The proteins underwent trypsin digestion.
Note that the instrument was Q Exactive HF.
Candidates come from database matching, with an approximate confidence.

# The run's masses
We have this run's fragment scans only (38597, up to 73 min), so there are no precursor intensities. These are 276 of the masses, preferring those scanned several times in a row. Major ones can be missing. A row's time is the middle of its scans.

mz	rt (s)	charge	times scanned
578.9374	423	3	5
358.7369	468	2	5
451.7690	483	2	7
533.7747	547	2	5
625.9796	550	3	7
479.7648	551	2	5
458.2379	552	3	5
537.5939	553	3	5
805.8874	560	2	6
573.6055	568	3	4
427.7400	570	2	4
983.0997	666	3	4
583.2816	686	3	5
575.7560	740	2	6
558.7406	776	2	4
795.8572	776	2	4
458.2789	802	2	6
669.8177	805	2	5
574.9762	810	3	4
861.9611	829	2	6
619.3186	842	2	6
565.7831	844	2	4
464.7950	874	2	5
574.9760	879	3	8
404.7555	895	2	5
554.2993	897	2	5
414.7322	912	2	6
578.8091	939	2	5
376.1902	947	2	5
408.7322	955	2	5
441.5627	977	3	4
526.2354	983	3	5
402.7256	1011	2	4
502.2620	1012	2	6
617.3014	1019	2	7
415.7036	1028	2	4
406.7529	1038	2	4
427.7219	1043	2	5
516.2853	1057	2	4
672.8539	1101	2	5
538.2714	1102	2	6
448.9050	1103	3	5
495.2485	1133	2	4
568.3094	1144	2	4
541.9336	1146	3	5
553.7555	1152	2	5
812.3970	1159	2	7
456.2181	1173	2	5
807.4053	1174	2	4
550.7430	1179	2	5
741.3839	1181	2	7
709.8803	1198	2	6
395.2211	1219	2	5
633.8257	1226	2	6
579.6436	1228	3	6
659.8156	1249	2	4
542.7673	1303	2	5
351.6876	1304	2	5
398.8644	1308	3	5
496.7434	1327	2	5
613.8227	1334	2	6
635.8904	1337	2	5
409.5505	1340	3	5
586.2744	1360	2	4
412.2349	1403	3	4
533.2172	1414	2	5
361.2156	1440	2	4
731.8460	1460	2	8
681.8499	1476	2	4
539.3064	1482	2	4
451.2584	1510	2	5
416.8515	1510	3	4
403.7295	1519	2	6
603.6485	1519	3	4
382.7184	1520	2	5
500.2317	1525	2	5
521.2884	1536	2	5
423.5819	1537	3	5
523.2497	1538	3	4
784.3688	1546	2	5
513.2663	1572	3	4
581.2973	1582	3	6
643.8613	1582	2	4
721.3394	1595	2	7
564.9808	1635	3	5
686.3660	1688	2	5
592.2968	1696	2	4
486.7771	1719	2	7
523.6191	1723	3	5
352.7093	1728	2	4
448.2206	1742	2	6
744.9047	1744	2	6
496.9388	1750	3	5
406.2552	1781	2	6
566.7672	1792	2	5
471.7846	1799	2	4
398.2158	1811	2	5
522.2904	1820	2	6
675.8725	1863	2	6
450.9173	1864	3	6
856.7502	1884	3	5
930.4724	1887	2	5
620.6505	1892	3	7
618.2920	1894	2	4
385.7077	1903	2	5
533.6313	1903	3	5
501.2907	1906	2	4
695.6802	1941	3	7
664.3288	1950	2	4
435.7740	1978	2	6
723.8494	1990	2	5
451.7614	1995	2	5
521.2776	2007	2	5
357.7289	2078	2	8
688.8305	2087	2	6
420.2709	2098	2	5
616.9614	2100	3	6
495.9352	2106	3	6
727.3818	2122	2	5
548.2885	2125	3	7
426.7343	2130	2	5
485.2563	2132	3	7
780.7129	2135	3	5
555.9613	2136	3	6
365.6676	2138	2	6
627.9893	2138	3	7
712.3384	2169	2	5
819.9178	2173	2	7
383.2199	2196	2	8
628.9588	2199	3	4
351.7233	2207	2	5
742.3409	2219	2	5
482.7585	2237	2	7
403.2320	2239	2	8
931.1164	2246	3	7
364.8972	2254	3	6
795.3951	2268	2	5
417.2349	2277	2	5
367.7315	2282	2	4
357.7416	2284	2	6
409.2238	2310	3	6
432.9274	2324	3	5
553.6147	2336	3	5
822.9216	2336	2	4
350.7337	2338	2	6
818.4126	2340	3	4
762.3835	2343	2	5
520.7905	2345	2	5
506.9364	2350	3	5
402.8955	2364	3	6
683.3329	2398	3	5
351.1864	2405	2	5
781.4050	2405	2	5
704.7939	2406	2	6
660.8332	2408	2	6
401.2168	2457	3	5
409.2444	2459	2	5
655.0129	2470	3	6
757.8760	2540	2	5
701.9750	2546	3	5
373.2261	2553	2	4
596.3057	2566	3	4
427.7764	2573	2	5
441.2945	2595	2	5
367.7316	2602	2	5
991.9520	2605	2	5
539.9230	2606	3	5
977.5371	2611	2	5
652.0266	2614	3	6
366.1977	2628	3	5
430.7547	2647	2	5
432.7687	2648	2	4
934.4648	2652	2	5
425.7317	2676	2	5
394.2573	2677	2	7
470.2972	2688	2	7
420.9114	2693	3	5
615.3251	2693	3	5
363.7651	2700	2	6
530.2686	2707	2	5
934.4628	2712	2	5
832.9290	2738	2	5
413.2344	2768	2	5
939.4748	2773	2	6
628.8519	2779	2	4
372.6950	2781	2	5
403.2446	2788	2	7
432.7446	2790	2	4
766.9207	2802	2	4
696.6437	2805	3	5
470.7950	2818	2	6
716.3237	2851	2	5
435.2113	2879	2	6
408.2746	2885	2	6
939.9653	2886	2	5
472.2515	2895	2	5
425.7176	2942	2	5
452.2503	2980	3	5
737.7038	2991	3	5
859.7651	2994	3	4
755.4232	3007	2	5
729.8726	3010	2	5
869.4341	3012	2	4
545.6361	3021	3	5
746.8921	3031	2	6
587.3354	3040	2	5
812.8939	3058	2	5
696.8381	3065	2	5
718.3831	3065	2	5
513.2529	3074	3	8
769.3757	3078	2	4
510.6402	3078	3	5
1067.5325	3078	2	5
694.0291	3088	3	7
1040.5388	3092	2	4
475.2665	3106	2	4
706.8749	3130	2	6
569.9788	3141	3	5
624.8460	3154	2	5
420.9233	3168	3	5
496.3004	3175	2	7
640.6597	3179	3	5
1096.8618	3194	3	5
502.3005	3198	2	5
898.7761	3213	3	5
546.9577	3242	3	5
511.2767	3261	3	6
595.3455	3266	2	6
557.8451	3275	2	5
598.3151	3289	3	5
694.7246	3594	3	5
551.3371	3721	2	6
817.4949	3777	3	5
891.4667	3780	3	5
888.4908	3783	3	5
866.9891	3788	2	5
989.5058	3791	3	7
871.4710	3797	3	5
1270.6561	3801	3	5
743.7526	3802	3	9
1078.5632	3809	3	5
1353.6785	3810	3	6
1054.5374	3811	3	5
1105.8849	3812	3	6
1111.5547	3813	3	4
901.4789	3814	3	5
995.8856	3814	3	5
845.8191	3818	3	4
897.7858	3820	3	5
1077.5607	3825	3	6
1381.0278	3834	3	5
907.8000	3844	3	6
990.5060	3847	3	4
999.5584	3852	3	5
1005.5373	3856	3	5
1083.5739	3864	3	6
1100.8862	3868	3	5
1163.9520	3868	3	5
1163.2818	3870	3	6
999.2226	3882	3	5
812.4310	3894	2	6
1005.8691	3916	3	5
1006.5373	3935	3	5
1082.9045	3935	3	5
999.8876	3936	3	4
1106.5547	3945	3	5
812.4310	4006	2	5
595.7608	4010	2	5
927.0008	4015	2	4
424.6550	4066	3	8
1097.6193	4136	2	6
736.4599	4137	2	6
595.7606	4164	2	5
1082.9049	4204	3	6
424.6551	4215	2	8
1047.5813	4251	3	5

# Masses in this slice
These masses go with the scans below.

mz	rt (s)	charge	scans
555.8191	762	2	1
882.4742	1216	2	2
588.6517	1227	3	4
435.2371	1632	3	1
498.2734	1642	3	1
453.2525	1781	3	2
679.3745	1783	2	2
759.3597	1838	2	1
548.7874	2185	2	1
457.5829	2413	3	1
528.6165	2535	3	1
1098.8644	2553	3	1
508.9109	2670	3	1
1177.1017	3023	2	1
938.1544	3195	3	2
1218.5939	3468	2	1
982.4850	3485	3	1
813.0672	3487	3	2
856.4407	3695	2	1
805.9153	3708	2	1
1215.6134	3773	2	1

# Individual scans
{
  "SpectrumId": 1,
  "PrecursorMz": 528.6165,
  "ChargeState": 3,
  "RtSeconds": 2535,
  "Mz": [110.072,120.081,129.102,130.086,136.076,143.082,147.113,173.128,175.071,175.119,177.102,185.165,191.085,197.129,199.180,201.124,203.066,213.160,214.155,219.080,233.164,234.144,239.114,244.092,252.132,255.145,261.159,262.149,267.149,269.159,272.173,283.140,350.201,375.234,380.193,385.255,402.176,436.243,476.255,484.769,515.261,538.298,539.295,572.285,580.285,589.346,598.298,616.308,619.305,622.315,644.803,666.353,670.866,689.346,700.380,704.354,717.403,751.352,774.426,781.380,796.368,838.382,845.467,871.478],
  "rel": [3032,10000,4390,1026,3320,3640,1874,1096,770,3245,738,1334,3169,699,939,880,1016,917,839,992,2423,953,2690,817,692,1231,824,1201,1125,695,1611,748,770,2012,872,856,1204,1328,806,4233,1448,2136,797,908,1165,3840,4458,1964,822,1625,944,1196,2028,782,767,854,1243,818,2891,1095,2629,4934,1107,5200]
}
Identified fragments: y(1)+ +R at 175.119 | y(2)+ +P at 272.173 | y(3)+ +L at 385.255 | y(5)+ +GF at 589.346 | y(6)+ +Q at 717.403 | y(7)+ +G at 774.426 | y(8)+ +P at 871.478 | y(8)++ at 436.243 | y(9)++ +P at 484.769 | b(2)+ +HT at 239.114 | b(3)+ +Y at 402.176 | b(4)+ +I at 515.261 | b(5)+ +T at 616.308 | y(2)-NH3+ at 255.145 | y(6)-NH3+ at 700.380 | y(9)-NH3++ at 476.255 | b(5)-H2O+ at 598.298 | int FL-CO at 233.164 | int PPG at 252.132 | int FL at 261.159 | int PGQ at 283.140 | int PPGQ at 380.193 | H immonium at 110.072 | F immonium at 120.081 | Y immonium at 136.076
Candidate: HTYITPPGQGFLPR - 0.99
Probable co-eluting peptide: SDGKLTSLDQYISR, 3+, precursor 528.27. Ions: b(2)+ at 203.066 | y(2)+ at 262.149 | y(3)+ at 375.234 | y(4)+ at 538.298 | y(5)+ at 666.353 | b(7)+ at 689.346 | y(6)+ at 781.380

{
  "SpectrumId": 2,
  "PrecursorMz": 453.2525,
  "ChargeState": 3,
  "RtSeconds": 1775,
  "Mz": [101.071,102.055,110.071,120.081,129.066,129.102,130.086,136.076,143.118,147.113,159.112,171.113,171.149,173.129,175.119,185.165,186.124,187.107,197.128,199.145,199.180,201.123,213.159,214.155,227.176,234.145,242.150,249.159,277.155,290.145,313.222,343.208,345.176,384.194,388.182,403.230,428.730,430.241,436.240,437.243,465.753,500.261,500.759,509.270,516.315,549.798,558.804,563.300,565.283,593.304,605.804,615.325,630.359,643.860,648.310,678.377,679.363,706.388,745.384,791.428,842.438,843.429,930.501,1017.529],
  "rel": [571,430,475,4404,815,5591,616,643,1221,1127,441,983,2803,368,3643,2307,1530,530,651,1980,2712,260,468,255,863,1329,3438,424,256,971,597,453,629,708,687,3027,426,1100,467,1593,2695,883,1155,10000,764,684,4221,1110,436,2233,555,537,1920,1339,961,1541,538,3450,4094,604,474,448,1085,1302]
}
Identified fragments: y(1)+ +R at 175.119 | y(2)+ +D at 290.145 | y(3)+ +I at 403.230 | y(4)+ +I at 516.315 | y(5)+ +N at 630.359 | y(6)+ +D at 745.384 | y(7)++ +K at 437.243 | y(8)+ +G at 930.501 | y(8)++ at 465.753 | y(9)+ +S at 1017.529 | y(9)++ at 509.270 | y(10)++ +V at 558.804 | y(12)++ +GL at 643.860 | b(2)+ +AG at 129.066 | b(3)+ +L at 242.150 | b(9)+ at 842.438 | y(7)-NH3++ at 428.730 | y(9)-H2O++ at 500.261 | y(9)-NH3++ at 500.759 | y(10)-H2O++ at 549.798 | a(2)+ at 101.071 | a(3)+ at 214.155 | int GL-CO at 143.118 | int VS-CO at 159.112 | int GL at 171.113 | int LV-CO at 185.165 | int GK at 186.124 | int VS at 187.107 | int II-CO at 199.180 | int LV at 213.159 | int II at 227.176 | int SGKD at 388.182
Candidate: AGLVSGKDNIIDR - 0.99

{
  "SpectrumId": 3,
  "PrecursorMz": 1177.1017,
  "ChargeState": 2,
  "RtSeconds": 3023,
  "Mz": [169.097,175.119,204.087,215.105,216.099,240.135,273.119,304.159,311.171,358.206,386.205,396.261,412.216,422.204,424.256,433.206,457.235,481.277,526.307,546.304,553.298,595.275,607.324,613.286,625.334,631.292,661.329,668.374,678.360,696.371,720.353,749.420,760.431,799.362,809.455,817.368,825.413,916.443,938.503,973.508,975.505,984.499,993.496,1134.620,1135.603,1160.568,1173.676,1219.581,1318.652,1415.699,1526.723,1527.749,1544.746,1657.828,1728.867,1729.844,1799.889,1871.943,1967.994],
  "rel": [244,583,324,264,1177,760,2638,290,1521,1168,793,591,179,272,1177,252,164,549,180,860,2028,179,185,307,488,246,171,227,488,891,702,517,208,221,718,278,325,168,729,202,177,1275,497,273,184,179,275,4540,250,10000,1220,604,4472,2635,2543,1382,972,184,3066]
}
Identified fragments: y(1)+ +R at 175.119 | y(2)+ +E at 304.159 | y(3)+ +E at 433.206 | y(6)+ +STV at 720.353 | y(9)+ +SSV at 993.496 | y(11)+ +PE at 1219.581 | y(12)+ +V at 1318.652 | y(13)+ +P at 1415.699 | y(14)+ +E at 1544.746 | y(15)+ +I at 1657.828 | y(16)+ +A at 1728.867 | y(17)+ +A at 1799.889 | y(19)+ +PA at 1967.994 | y(19)++ at 984.499 | b(2)+ +SQ at 216.099 | b(3)+ +G at 273.119 | b(4)+ +L at 386.205 | b(7)+ +PAA at 625.334 | b(8)+ +A at 696.371 | b(9)+ +I at 809.455 | b(10)+ +E at 938.503 | b(12)+ +PV at 1134.620 | y(14)-H2O+ at 1526.723 | y(19)-H2O++ at 975.505 | b(7)-H2O+ at 607.324 | b(8)-H2O+ at 678.360 | a(4)+ at 358.206 | a(8)+ at 668.374 | int PA at 169.097 | int PAA at 240.135 | int PAAA at 311.171 | int PAAAI at 424.256 | int PAAAIE at 553.298
Candidate: SQGLPAAAIEPVPESSVSTVEER - 0.99

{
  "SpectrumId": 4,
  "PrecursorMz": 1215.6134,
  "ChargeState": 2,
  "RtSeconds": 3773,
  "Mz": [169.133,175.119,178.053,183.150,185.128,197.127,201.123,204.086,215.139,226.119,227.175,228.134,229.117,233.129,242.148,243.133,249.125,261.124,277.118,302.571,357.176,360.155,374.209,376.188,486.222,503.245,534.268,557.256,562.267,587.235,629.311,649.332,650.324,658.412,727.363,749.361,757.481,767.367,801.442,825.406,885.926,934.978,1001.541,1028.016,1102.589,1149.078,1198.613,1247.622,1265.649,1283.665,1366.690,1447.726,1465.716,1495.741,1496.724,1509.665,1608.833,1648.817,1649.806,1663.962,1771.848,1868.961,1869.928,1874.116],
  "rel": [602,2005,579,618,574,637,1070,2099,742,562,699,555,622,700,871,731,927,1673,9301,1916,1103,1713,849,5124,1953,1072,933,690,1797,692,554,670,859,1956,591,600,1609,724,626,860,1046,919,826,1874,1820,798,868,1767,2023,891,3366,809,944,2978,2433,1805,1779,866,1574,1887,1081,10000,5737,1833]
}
Identified fragments: y(6)+ at 658.412 | y(7)+ +V at 757.481 | y(9)+ +ED at 1001.541 | y(10)+ +T at 1102.589 | y(11)+ +Y at 1265.649 | y(12)+ +T at 1366.690 | y(13)+ +E at 1495.741 | y(14)+ +L at 1608.833 | y(16)+ +PY at 1868.961 | y(16)++ at 934.978 | y(17)++ +W at 1028.016 | b(2)+ +FE at 277.118 | b(3)+ +V at 376.188 | b(4)+ +W at 562.267 | y(2)-NH3+ at 201.123 | a(2)+ at 249.125 | a(4)+ at 534.268 | int AL at 185.128 | int LE-CO at 215.139 | int EV at 229.117 | int PY-CO at 233.129 | int LE at 243.133 | int PY at 261.124 | int PYL at 374.209 | int PYLE at 503.245
Candidate: FEVWPYLETYTEDVALE[Methyl]LAK - 0.80

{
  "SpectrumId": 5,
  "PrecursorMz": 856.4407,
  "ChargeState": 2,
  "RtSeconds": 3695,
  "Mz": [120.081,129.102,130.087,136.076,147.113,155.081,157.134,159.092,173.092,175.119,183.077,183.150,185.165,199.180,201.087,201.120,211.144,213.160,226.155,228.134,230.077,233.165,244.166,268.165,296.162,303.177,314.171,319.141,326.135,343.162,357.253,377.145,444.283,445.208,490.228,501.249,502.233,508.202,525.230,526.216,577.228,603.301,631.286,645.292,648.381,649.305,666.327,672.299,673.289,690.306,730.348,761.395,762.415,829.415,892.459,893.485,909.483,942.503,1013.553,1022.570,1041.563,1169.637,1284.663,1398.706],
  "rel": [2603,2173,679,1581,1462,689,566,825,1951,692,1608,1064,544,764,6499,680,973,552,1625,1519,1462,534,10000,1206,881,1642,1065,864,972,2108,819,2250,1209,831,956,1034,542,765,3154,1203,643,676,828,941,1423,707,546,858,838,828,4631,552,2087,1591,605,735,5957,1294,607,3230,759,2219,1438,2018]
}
Identified fragments: y(1)+ +K at 147.113 | y(2)+ +P at 244.166 | y(3)+ +I at 357.253 | y(4)+ +S at 444.283 | y(7)+ +NGF at 762.415 | y(8)+ +F at 909.483 | y(9)+ +I at 1022.570 | y(10)+ +F at 1169.637 | y(11)+ +D at 1284.663 | y(12)+ +N at 1398.706 | b(2)+ +EA at 201.087 | b(3)+ +I at 314.171 | b(6)+ +NDF at 690.306 | y(1)-H2O+ at 129.102 | y(1)-NH3+ at 130.087 | y(2)-H2O+ at 226.155 | y(8)-NH3+ at 892.459 | b(2)-H2O+ at 183.077 | b(3)-H2O+ at 296.162 | b(5)-H2O+ at 525.230 | b(5)-NH3+ at 526.216 | b(6)-H2O+ at 672.299 | b(6)-NH3+ at 673.289 | a(2)+ at 173.092 | int IP-CO at 183.150 | int IP at 211.144 | int IN at 228.134 | int ND at 230.077 | int FNG at 319.141 | int IND at 343.162 | int NDF at 377.145 | int INDF at 490.228 | F immonium at 120.081
Candidate: EAINDFIFNGFSIPK - 0.99

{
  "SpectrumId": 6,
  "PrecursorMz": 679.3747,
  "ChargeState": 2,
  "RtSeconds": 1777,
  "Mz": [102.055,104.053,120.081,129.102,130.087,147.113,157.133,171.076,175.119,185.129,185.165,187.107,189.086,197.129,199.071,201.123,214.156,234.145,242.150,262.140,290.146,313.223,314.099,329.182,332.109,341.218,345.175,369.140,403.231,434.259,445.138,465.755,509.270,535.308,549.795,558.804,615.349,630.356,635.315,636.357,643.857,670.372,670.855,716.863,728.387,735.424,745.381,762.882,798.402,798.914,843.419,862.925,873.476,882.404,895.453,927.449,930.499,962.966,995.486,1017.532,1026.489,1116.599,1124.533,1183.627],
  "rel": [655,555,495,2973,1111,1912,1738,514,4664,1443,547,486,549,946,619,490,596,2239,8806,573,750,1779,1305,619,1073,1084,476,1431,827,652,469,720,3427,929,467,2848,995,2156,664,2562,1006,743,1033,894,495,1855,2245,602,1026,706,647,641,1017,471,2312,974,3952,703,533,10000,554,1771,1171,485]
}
The same neutral mass as scan 2, in a different charge state and at about the same time. The peaks in common include scan 2's y(5)+, y(6)+, y(8)+, y(8)++, y(9)+, y(9)++, y(10)++ and y(12)++.
Identified fragments: y(1)+ +R at 175.119 | y(2)+ +D at 290.146 | y(3)+ +I at 403.231 | y(5)+ +NI at 630.356 | y(6)+ +D at 745.381 | y(7)+ +K at 873.476 | y(8)+ +G at 930.499 | y(8)++ at 465.755 | y(9)+ +S at 1017.532 | y(9)++ at 509.270 | y(10)+ +V at 1116.599 | y(10)++ at 558.804 | y(11)++ +L at 615.349 | y(12)++ +G at 643.857 | b(3)+ +AGL at 242.150 | b(4)+ +V at 341.218 | b(8)+ at 728.387 | b(12)+ at 1183.627 | y(10)-H2O++ at 549.795 | a(3)+ at 214.156 | a(4)+ at 313.223 | precursor-H2O++ at 670.372 | precursor-NH3++ at 670.855 | int VS at 187.107
Candidate: AGLVSGKDNIIDR - 0.99

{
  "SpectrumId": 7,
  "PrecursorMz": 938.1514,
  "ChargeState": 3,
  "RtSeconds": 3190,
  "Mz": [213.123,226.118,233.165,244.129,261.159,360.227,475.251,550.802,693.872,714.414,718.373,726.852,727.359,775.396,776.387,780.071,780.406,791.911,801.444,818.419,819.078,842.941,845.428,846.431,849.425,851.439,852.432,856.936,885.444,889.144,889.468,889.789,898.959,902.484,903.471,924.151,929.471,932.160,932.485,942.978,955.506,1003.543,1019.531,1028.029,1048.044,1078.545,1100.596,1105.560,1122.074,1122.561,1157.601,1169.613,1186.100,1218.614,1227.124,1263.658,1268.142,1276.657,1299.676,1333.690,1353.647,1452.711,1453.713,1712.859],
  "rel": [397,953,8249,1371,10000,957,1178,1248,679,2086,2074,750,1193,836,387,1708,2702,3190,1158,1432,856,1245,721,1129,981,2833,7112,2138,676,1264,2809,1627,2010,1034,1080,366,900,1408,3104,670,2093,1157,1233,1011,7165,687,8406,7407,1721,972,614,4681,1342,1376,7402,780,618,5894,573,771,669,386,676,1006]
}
Identified fragments: y(6)+ at 714.414 | y(7)+ +S at 801.444 | y(8)+ +T at 902.484 | y(9)+ +T at 1003.543 | y(10)+ +P at 1100.596 | y(10)++ at 550.802 | y(11)+ +Y at 1263.658 | y(13)++ +RY at 791.911 | y(14)++ +D at 849.425 | y(15)++ +V at 898.959 | y(22)++ at 1276.657 | y(22)+++ at 851.439 | b(2)+ +FL at 261.159 | b(12)++ at 693.872 | b(13)++ +Y at 775.396 | b(14)+ +Y at 1712.859 | b(14)++ at 856.936 | y(4)-NH3++ at 244.129 | y(22)-NH3++ at 1268.142 | a(2)+ at 233.165 | precursor-H2O+++ at 932.160 | precursor-NH3+++ at 932.485
Candidate: FLIDKDGQVVDRYYPTTSPLSLER - 0.90

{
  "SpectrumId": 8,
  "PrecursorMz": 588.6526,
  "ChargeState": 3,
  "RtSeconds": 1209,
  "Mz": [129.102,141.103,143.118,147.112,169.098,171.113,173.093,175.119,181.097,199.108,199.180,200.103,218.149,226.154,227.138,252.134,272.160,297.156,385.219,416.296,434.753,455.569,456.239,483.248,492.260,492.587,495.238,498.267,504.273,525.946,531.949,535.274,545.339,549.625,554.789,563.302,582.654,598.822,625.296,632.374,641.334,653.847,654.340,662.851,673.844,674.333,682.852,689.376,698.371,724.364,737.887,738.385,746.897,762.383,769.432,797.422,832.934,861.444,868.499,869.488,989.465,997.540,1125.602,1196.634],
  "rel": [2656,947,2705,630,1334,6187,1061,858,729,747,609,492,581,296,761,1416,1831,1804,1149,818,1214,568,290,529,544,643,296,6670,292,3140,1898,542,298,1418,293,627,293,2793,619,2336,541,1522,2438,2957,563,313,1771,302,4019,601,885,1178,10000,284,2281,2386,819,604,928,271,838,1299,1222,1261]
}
Identified fragments: y(1)+ +K at 147.112 | y(3)+ +LR at 416.296 | y(4)+ +E at 545.339 | y(5)+ +S at 632.374 | y(6)+ +H at 769.432 | y(6)++ at 385.219 | y(7)+ +V at 868.499 | y(7)++ at 434.753 | y(8)+ +E at 997.540 | y(9)+ +Q at 1125.602 | y(9)++ at 563.302 | y(10)+ +A at 1196.634 | y(10)++ at 598.822 | y(11)++ +Q at 662.851 | y(12)++ +A at 698.371 | y(13)++ +P at 746.897 | y(13)+++ at 498.267 | y(14)++ +T at 797.422 | y(14)+++ at 531.949 | y(15)++ +A at 832.934 | b(2)+ +VA at 171.113 | b(3)+ +T at 272.160 | y(1)-H2O+ at 129.102 | y(9)-NH3++ at 554.789 | y(11)-H2O++ at 653.847 | y(11)-NH3++ at 654.340 | y(13)-H2O++ at 737.887 | y(13)-NH3++ at 738.385 | a(2)+ at 143.118 | precursor-H2O+++ at 582.654 | int PA-CO at 141.103 | int PA at 169.098 | int AT at 173.093 | int TP-H2O at 181.097 | int TP at 199.108 | int AQ at 200.103 | int PAQ at 297.156 | int PAQAQE at 625.296
Candidate: VATPAQAQEVHSELRK - 0.99

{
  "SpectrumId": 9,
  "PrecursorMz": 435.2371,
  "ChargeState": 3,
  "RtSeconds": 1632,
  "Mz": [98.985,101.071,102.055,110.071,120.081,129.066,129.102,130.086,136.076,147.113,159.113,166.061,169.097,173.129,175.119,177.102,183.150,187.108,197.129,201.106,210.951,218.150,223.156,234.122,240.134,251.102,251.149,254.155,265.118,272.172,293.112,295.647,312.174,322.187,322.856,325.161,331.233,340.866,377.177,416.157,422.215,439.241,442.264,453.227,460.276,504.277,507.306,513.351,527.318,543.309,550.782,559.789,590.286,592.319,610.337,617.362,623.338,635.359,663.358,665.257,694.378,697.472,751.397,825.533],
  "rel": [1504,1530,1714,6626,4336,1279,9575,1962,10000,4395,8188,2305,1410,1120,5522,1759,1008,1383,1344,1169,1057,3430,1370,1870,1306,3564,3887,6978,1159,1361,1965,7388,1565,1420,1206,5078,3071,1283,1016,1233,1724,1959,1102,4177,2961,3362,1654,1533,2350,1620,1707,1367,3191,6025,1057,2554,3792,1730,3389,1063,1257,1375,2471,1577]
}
Identified fragments: y(1)+ +K at 147.113 | y(2)+ +A at 218.150 | y(3)+ +L at 331.233 | y(4)+ +E at 460.276 | y(5)+ +Y at 623.338 | y(5)++ at 312.174 | y(6)+ +A at 694.378 | y(7)+ +G at 751.397 | b(6)+ at 610.337 | y(1)-H2O+ at 129.102 | y(1)-NH3+ at 130.086 | y(4)-H2O+ at 442.264 | b(3)-H2O+ at 325.161 | b(4)-H2O+ at 422.215 | b(6)-H2O+ at 592.319 | b(7)-H2O+ at 663.358 | a(1)+ at 102.055 | Y immonium at 136.076
Candidate: EGRPIGAYELAK - 0.99

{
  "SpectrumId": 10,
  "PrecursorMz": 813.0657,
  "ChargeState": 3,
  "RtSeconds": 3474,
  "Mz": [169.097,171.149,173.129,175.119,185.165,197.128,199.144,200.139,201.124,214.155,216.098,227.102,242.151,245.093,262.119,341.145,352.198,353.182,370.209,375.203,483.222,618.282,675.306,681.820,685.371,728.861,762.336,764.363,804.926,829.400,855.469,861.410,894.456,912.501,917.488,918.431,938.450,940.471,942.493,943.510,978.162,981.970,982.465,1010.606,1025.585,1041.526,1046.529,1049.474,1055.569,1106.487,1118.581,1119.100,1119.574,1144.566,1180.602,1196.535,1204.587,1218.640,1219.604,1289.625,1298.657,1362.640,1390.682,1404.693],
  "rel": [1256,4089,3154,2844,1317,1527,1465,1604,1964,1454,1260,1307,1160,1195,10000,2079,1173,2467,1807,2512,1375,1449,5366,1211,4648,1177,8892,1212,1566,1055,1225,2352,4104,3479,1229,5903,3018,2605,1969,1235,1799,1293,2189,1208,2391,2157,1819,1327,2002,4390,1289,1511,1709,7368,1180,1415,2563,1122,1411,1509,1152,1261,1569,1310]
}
Identified fragments: y(7)+ at 894.456 | y(8)+ +F at 1041.526 | y(9)+ +Y at 1204.587 | y(11)+ +SI at 1404.693 | y(14)++ +ADM at 861.410 | y(16)++ +PG at 938.450 | y(17)++ +S at 981.970 | b(2)+ +FN at 262.119 | b(3)+ +I at 375.203 | b(2)-NH3+ at 245.093 | int PGAD at 341.145 | y(17)++ isotope at 982.465
Candidate: FNIVSPGADMSIYFPYTEKEK with an M+1 precursor - 0.90

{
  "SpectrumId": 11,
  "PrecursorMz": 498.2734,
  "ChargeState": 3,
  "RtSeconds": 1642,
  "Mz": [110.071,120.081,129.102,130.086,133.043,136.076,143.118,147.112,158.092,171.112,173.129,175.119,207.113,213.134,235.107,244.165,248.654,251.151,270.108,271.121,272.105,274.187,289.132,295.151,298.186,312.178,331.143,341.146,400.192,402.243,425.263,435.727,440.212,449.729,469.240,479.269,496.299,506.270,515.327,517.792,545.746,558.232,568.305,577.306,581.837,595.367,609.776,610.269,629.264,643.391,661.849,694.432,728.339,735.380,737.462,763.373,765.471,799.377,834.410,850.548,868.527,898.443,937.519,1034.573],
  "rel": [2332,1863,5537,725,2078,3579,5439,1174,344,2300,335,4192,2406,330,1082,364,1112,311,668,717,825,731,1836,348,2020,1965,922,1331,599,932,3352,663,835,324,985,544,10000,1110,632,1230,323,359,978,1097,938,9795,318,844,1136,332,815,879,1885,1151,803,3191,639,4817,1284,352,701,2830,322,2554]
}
Identified fragments: y(1)+ +R at 175.119 | y(2)+ +H at 312.178 | y(3)+ +L at 425.263 | y(3)++ at 213.134 | y(4)+ +A at 496.299 | y(4)++ at 248.654 | y(5)+ +V at 595.367 | y(5)++ at 298.186 | y(6)+ +V at 694.432 | y(7)+ +A at 765.471 | y(9)+ +GD at 937.519 | y(10)+ +P at 1034.573 | y(10)++ at 517.792 | y(11)++ +K at 581.837 | y(12)++ +C[Carbamidomethyl] at 661.849 | b(2)+ +GL at 171.112 | b(3)+ +C[Carbamidomethyl] at 331.143 | b(7)+ at 728.339 | b(8)+ +A at 799.377 | b(8)++ at 400.192 | b(9)+ +V at 898.443 | b(9)++ at 449.729 | y(1)-NH3+ at 158.092 | y(2)-NH3+ at 295.151 | y(4)-NH3+ at 479.269 | a(2)+ at 143.118 | int LH at 251.151 | int PGD at 270.108 | int C[Carbamidomethyl]K at 289.132 | int PGDA at 341.146 | int PGDAV at 440.212 | H immonium at 110.071 | C(cam) immonium at 133.043
Candidate: GLC[Carbamidomethyl]KPGDAVVALHR - 0.99
Probable co-eluting peptide: YAGEAFRSP, 2+, precursor 499.24. Ions: b(2)+ at 235.107 | y(4)+ at 506.270 | y(5)+ at 577.306 | y(7)+ at 763.373 | y(8)+ at 834.410

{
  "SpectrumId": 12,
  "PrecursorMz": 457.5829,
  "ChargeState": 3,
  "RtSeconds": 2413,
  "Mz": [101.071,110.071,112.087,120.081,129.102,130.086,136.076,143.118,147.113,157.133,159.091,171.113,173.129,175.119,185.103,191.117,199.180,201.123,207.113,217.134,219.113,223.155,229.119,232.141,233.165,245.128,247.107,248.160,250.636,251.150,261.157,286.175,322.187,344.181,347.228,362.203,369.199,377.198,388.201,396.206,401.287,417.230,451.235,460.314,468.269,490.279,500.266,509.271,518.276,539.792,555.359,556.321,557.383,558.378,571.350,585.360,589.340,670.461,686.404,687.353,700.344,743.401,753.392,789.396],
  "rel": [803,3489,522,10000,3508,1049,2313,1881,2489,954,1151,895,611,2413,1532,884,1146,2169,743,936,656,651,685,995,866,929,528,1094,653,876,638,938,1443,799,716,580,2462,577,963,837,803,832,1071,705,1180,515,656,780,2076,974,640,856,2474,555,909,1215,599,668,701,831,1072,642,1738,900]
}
Identified fragments: y(1)+ +K at 147.113 | y(2)+ +N at 261.157 | y(3)+ +T at 362.203 | y(4)+ +F at 509.271 | y(6)+ +PF at 753.392 | y(6)++ at 377.198 | b(3)+ +RIM[Oxidation] at 417.230 | b(4)+ +T at 518.276 | y(1)-H2O+ at 129.102 | y(1)-NH3+ at 130.086 | b(4)-H2O+ at 500.266 | b(4)-H2O++ at 250.636 | a(4)+ at 490.279 | R-NH3 immonium at 112.087 | F immonium at 120.081
Candidate: RIM[Oxidation]TVPFFTNK with an M+1 precursor - 0.90
Probable co-eluting peptide: ALHLFSSFVHGR, 3+, precursor 457.58. Ions: y(1)+ at 175.119 | y(2)+ at 232.141 | b(3)+ at 322.187 | y(3)+ at 369.199 | y(4)+ at 468.269 | y(7)+ at 789.396

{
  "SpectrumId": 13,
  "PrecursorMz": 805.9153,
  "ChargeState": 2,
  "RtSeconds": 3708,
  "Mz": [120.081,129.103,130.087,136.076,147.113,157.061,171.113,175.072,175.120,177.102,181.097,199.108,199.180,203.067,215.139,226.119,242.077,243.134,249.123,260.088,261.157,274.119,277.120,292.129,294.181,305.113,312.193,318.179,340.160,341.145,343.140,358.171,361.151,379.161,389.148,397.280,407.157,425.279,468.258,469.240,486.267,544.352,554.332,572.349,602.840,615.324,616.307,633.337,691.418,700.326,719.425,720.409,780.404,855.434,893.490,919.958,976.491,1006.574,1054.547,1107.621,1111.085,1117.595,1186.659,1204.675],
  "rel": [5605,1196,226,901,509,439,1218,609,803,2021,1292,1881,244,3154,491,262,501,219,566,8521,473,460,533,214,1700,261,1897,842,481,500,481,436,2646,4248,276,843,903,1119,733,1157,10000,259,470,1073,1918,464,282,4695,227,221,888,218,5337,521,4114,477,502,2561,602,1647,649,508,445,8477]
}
Identified fragments: y(1)+ +K at 147.113 | y(2)+ +N at 261.157 | y(3)+ +G at 318.179 | y(5)+ +PA at 486.267 | y(6)+ +F at 633.337 | y(7)+ +F at 780.404 | y(8)+ +L at 893.490 | y(9)+ +L at 1006.574 | y(10)+ +T at 1107.621 | y(11)+ +P at 1204.675 | y(11)++ at 602.840 | b(2)+ +SD at 203.067 | b(3)+ +G at 260.088 | b(4)+ +F at 407.157 | y(1)-H2O+ at 129.103 | y(1)-NH3+ at 130.087 | y(5)-NH3+ at 469.240 | y(6)-NH3+ at 616.307 | y(11)-H2O+ at 1186.659 | b(3)-H2O+ at 242.077 | b(4)-H2O+ at 389.148 | b(7)-H2O+ at 700.326 | a(2)+ at 175.072 | a(4)+ at 379.161 | int PT-CO at 171.113 | int PT-H2O at 181.097 | int PT at 199.108 | int TL at 215.139 | int PAG at 226.119 | int PTL-H2O at 294.181 | int PTL at 312.193 | int PAGN at 340.160 | int PTLL at 425.279 | int PTLLF at 572.349 | F immonium at 120.081
Candidate: SDGFPTLLFFPAGNK - 0.99

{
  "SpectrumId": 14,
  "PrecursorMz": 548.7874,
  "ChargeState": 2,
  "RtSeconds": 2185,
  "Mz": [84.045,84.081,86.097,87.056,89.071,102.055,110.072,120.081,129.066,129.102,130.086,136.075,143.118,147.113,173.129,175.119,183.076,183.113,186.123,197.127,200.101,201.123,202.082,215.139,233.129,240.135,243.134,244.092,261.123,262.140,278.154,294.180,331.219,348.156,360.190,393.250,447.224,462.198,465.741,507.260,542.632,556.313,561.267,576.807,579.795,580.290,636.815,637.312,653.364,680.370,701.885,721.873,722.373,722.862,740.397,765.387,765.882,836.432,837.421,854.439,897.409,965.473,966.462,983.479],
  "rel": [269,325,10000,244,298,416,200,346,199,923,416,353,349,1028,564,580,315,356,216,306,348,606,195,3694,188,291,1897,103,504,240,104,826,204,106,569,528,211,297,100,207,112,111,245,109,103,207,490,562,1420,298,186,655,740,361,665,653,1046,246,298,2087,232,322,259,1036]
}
Identified fragments: y(1)+ +K at 147.113 | y(2)+ +F at 294.180 | y(3)+ +V at 393.250 | y(4)+ +Y at 556.313 | y(5)+ +P at 653.364 | y(6)+ +S at 740.397 | y(7)+ +N at 854.439 | y(8)+ +E at 983.479 | b(2)+ +IE at 243.134 | y(1)-H2O+ at 129.102 | y(1)-NH3+ at 130.086 | y(7)-H2O+ at 836.432 | y(7)-NH3+ at 837.421 | y(8)-H2O+ at 965.473 | y(8)-NH3+ at 966.462 | a(2)+ at 215.139 | int NS at 202.082 | int PY-CO at 233.129 | int EN at 244.092 | int PY at 261.123 | int SPY at 348.156 | int PYV at 360.190 | int SPYV at 447.224 | int NSPY at 462.198 | int PYVF at 507.260 | E-H2O immonium at 84.045 | K-NH3 immonium at 84.081 | L/I immonium at 86.097 | N immonium at 87.056 | E immonium at 102.055 | F immonium at 120.081 | Y immonium at 136.075
Candidate: IENSPYVFK - 0.99

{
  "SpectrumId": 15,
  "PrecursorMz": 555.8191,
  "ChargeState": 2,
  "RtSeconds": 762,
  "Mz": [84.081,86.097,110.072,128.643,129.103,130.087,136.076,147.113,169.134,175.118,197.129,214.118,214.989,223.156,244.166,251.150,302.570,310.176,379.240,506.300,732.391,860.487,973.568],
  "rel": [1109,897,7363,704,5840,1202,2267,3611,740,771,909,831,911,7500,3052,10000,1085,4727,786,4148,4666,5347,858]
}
Identified fragments: no assignments
Candidate: none found

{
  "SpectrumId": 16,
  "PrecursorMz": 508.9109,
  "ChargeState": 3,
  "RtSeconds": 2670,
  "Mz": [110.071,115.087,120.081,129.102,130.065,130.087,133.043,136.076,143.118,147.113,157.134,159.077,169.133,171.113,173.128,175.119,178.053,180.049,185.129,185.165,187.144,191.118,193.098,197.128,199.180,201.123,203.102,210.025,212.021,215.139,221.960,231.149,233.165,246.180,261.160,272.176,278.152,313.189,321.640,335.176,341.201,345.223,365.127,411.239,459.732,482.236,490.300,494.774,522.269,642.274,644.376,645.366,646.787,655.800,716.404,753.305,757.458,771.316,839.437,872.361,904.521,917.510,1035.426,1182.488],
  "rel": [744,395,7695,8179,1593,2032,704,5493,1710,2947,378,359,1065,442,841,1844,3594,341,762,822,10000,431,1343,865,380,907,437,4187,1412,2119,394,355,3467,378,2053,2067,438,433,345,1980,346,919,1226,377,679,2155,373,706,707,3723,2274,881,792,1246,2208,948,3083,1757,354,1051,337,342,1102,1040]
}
Identified fragments: y(1)+ +K at 147.113 | y(2)+ +M at 278.152 | y(3)+ +G at 335.176 | y(4)+ +F at 482.236 | y(5)+ +C[Carbamidomethyl] at 642.274 | y(5)++ at 321.640 | y(6)+ +E at 771.316 | y(7)+ +T at 872.361 | y(8)+ +Y at 1035.426 | y(9)+ +F at 1182.488 | y(10)++ +K at 655.800 | b(2)+ +TI at 215.139 | b(4)+ +KF at 490.300 | y(1)-H2O+ at 129.102 | y(1)-NH3+ at 130.087 | y(6)-H2O+ at 753.305 | y(10)-H2O++ at 646.787 | b(2)-H2O+ at 197.128 | a(2)+ at 187.144 | int C[Carbamidomethyl]FG at 365.127 | F immonium at 120.081 | C(cam) immonium at 133.043 | Y immonium at 136.076
Candidate: TIKFYTEC[Carbamidomethyl]FGMK - 0.99

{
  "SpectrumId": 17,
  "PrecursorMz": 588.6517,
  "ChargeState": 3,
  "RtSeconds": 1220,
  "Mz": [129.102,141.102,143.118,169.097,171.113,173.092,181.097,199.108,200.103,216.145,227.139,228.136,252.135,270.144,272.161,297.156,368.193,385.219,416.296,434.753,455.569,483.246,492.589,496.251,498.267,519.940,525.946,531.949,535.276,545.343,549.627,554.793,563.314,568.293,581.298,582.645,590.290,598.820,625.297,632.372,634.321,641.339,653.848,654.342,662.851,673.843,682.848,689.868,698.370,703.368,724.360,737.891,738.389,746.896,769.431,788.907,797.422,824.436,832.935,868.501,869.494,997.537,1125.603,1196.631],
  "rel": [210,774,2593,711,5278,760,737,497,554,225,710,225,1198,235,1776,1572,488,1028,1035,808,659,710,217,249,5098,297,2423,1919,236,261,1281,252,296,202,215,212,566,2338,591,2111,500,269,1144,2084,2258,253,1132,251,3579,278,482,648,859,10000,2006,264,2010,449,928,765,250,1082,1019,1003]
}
The same precursor as scan 8 and at about the same time. Shared peaks include scan 8's y(10)++, y(11)++, y(12)++, y(13)++, y(13)+++, y(14)++, y(14)+++ and y(15)++.
Identified fragments: y(3)+ +LRK at 416.296 | y(4)+ +E at 545.343 | y(5)+ +S at 632.372 | y(6)+ +H at 769.431 | y(6)++ at 385.219 | y(7)+ +V at 868.501 | y(7)++ at 434.753 | y(8)+ +E at 997.537 | y(9)+ +Q at 1125.603 | y(9)++ at 563.314 | y(10)+ +A at 1196.631 | y(10)++ at 598.820 | y(11)++ +Q at 662.851 | y(12)++ +A at 698.370 | y(13)++ +P at 746.896 | y(13)+++ at 498.267 | y(14)++ +T at 797.422 | y(14)+++ at 531.949 | y(15)++ +A at 832.935 | b(2)+ +VA at 171.113 | b(3)+ +T at 272.161 | y(1)-H2O+ at 129.102 | y(9)-NH3++ at 554.793 | y(11)-H2O++ at 653.848 | y(11)-NH3++ at 654.342 | y(12)-NH3++ at 689.868 | y(13)-H2O++ at 737.891 | y(13)-NH3++ at 738.389 | y(14)-NH3++ at 788.907 | y(15)-NH3++ at 824.436 | a(2)+ at 143.118 | precursor-H2O+++ at 582.645 | int PA-CO at 141.102 | int PA at 169.097 | int AT at 173.092 | int TP-H2O at 181.097 | int TP at 199.108 | int AQ at 200.103 | int ATP-H2O at 252.135 | int ATP at 270.144 | int PAQ at 297.156 | int PAQA at 368.193 | int PAQAQ at 496.251 | int PAQAQE at 625.297
Candidate: VATPAQAQEVHSELRK - 0.99

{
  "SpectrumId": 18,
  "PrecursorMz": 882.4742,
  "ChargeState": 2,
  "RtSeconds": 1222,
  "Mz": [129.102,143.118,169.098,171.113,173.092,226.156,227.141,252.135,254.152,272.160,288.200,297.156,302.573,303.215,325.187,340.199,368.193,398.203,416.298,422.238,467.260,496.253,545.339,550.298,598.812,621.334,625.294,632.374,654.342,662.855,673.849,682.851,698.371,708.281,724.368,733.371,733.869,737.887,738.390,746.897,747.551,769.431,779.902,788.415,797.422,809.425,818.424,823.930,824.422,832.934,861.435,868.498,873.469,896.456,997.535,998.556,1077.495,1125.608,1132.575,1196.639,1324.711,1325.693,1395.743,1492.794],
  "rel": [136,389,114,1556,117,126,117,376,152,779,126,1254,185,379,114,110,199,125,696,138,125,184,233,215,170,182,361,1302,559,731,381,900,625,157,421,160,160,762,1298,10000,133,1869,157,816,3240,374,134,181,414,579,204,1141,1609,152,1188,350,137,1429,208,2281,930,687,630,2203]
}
Same neutral mass as scan 17, at another charge and at about the same time. The peaks in common include that scan's y(9)+, y(10)+, y(10)++, y(11)++, y(12)++, y(13)++, y(14)++ and y(15)++.
Identified fragments: y(2)+ +RK at 303.215 | y(3)+ +L at 416.298 | y(4)+ +E at 545.339 | y(5)+ +S at 632.374 | y(6)+ +H at 769.431 | y(7)+ +V at 868.498 | y(8)+ +E at 997.535 | y(9)+ +Q at 1125.608 | y(10)+ +A at 1196.639 | y(10)++ at 598.812 | y(11)+ +Q at 1324.711 | y(11)++ at 662.855 | y(12)+ +A at 1395.743 | y(12)++ at 698.371 | y(13)+ +P at 1492.794 | y(13)++ at 746.897 | y(14)++ +T at 797.422 | y(15)++ +A at 832.934 | b(2)+ +VA at 171.113 | b(3)+ +T at 272.160 | b(9)+ at 896.456 | b(11)+ +VH at 1132.575 | b(15)++ at 809.425 | y(1)-H2O+ at 129.102 | y(11)-NH3++ at 654.342 | y(13)-H2O++ at 737.887 | y(13)-NH3++ at 738.390 | y(14)-H2O++ at 788.415 | y(15)-H2O++ at 823.930 | y(15)-NH3++ at 824.422 | b(3)-H2O+ at 254.152 | b(5)-H2O+ at 422.238 | b(6)-H2O+ at 550.298 | b(7)-H2O+ at 621.334 | a(2)+ at 143.118 | precursor-H2O++ at 873.469 | int PA at 169.098 | int AT at 173.092 | int PAQ at 297.156 | int PAQA at 368.193 | int TPAQ at 398.203 | int PAQAQ at 496.253 | int PAQAQE at 625.294
Candidate: VATPAQAQEVHSELRK - 0.99

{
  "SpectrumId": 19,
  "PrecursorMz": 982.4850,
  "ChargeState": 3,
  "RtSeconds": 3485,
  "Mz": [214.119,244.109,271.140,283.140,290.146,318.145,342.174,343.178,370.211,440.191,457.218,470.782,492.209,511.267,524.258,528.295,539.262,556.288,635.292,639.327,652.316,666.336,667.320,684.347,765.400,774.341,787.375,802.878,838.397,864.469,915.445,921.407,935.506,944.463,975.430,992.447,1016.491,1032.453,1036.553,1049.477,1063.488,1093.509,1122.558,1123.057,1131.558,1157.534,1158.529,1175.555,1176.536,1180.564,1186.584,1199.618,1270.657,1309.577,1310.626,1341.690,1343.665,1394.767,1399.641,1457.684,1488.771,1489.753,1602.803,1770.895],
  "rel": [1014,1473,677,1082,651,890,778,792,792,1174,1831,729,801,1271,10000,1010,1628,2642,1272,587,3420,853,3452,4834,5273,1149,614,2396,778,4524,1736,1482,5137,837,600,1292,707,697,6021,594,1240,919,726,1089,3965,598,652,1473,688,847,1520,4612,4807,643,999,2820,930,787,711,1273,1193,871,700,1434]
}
Identified fragments: no assignments
Candidate: no reliable match

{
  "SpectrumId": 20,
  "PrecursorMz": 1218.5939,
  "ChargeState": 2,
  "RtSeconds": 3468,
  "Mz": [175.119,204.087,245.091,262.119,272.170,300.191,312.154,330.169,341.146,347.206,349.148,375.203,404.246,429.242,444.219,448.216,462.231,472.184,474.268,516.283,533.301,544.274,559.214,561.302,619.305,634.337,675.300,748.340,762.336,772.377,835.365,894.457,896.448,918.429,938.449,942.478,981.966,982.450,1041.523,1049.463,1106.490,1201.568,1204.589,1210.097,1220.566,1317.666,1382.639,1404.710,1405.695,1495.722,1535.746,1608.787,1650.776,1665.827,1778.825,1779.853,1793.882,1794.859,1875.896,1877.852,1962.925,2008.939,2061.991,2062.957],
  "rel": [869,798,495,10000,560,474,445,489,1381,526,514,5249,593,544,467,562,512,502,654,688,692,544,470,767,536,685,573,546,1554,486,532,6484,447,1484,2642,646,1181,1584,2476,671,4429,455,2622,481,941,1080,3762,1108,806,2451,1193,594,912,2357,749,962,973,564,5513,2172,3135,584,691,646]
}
Identified fragments: y(3)+ +KEK at 404.246 | y(4)+ +E at 533.301 | y(5)+ +T at 634.337 | y(7)+ +PY at 894.457 | y(8)+ +F at 1041.523 | y(9)+ +Y at 1204.589 | y(10)+ +I at 1317.666 | y(11)+ +S at 1404.710 | y(12)+ +M at 1535.746 | y(13)+ +D at 1650.776 | y(15)+ +GA at 1778.825 | y(16)+ +P at 1875.896 | y(16)++ at 938.449 | y(17)+ +S at 1962.925 | y(17)++ at 981.966 | y(18)+ +V at 2061.991 | b(2)+ +FN at 262.119 | b(3)+ +I at 375.203 | b(4)+ +V at 474.268 | b(5)+ +S at 561.302 | b(2)-NH3+ at 245.091 | b(5)-NH3+ at 544.274 | a(3)+ at 347.206 | precursor-NH3++ at 1210.097 | int IVS at 300.191 | int PGAD at 341.146 | int PGADM at 472.184 | int PGADMS at 559.214 | int PYTEK at 619.305
Candidate: FNIVSPGADMSIYFPYTEKEK - 0.99

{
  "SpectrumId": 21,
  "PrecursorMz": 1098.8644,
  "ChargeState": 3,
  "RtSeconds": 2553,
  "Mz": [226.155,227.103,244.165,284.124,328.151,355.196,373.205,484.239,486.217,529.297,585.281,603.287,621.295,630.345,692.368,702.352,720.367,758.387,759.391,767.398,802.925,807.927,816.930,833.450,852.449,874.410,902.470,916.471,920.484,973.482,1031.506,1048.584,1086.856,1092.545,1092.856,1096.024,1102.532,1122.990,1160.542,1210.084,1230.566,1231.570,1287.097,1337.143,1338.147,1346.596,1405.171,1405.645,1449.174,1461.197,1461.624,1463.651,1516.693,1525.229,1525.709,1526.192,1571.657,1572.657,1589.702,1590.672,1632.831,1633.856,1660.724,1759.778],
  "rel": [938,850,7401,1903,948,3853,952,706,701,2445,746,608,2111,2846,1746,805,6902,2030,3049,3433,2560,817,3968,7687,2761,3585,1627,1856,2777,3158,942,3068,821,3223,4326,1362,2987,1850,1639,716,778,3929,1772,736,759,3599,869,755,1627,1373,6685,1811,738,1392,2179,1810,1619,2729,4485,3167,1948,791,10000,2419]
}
Identified fragments: no assignments
Candidate: unknown

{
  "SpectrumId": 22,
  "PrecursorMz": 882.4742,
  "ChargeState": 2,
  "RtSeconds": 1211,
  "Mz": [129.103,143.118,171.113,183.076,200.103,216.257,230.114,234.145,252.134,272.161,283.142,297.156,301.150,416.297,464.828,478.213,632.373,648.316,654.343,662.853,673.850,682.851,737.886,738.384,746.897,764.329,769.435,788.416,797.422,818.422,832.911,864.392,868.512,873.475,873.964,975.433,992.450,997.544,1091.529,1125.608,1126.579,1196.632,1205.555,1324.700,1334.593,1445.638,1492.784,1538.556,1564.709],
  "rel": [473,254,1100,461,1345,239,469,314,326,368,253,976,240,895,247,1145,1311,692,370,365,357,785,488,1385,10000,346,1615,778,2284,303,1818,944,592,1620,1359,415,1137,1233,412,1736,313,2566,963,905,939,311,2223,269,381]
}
Same precursor as scan 18 and at about the same time. The peaks in common include that scan's y(8)+, y(9)+, y(10)+, y(11)+, y(11)++, y(13)+, y(13)++ and y(14)++.
Identified fragments: y(3)+ +LRK at 416.297 | y(5)+ +SE at 632.373 | y(6)+ +H at 769.435 | y(7)+ +V at 868.512 | y(8)+ +E at 997.544 | y(9)+ +Q at 1125.608 | y(10)+ +A at 1196.632 | y(11)+ +Q at 1324.700 | y(11)++ at 662.853 | y(13)+ +PA at 1492.784 | y(13)++ at 746.897 | y(14)++ +T at 797.422 | b(2)+ +VA at 171.113 | b(3)+ +T at 272.161 | y(1)-H2O+ at 129.103 | y(11)-NH3++ at 654.343 | y(13)-H2O++ at 737.886 | y(13)-NH3++ at 738.384 | y(14)-H2O++ at 788.416 | a(2)+ at 143.118 | precursor-H2O++ at 873.475 | precursor-NH3++ at 873.964 | int AQ at 200.103 | int PAQ at 297.156
Candidate: VATPAQAQEVHSELRK - 0.99

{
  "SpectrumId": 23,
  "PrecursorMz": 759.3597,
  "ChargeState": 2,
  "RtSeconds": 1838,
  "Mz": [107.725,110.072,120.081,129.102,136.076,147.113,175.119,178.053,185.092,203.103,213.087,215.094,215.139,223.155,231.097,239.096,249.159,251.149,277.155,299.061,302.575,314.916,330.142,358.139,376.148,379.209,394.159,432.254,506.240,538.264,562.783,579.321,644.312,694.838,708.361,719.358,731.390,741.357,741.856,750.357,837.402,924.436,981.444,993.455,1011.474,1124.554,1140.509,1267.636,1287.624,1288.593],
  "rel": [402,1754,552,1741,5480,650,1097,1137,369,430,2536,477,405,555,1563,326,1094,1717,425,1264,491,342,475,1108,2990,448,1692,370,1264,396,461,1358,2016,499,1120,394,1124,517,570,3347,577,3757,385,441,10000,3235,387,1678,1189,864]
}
Identified fragments: y(1)+ +K at 147.113 | y(3)+ +RE at 432.254 | y(4)+ +F at 579.321 | y(5)+ +E at 708.361 | y(6)+ +E at 837.402 | y(7)+ +S at 924.436 | y(8)+ +S at 1011.474 | y(8)++ at 506.240 | y(9)+ +L at 1124.554 | y(9)++ at 562.783 | y(10)+ +Y at 1287.624 | y(10)++ at 644.312 | y(11)++ +T at 694.838 | b(2)+ +ET at 231.097 | b(3)+ +Y at 394.159 | y(1)-H2O+ at 129.102 | y(8)-H2O+ at 993.455 | b(2)-H2O+ at 213.087 | b(3)-H2O+ at 376.148 | a(2)+ at 203.103 | precursor-H2O++ at 750.357 | int YL-CO at 249.159 | int YL at 277.155 | F immonium at 120.081 | Y immonium at 136.076
Candidate: ETYLSSEEFREK - 0.99

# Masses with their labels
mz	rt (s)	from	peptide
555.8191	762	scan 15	unlabelled
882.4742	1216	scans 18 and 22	VATPAQAQEVHSELRK
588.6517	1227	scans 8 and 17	VATPAQAQEVHSELRK
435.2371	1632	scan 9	EGRPIGAYELAK
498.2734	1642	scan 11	GLC[Carbamidomethyl]KPGDAVVALHR
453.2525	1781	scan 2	AGLVSGKDNIIDR
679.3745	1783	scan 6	AGLVSGKDNIIDR
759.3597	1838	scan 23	ETYLSSEEFREK
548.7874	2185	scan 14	IENSPYVFK
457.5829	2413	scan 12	RIM[Oxidation]TVPFFTNK with an M+1 precursor
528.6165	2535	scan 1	HTYITPPGQGFLPR
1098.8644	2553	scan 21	unlabelled
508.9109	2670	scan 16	TIKFYTEC[Carbamidomethyl]FGMK
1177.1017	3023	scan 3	SQGLPAAAIEPVPESSVSTVEER
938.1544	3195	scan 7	FLIDKDGQVVDRYYPTTSPLSLER
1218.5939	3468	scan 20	FNIVSPGADMSIYFPYTEKEK
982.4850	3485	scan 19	unlabelled
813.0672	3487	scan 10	FNIVSPGADMSIYFPYTEKEK with an M+1 precursor
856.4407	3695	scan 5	EAINDFIFNGFSIPK
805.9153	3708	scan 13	SDGFPTLLFFPAGNK
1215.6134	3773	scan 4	FEVWPYLETYTEDVALE[Methyl]LAK (uncertain)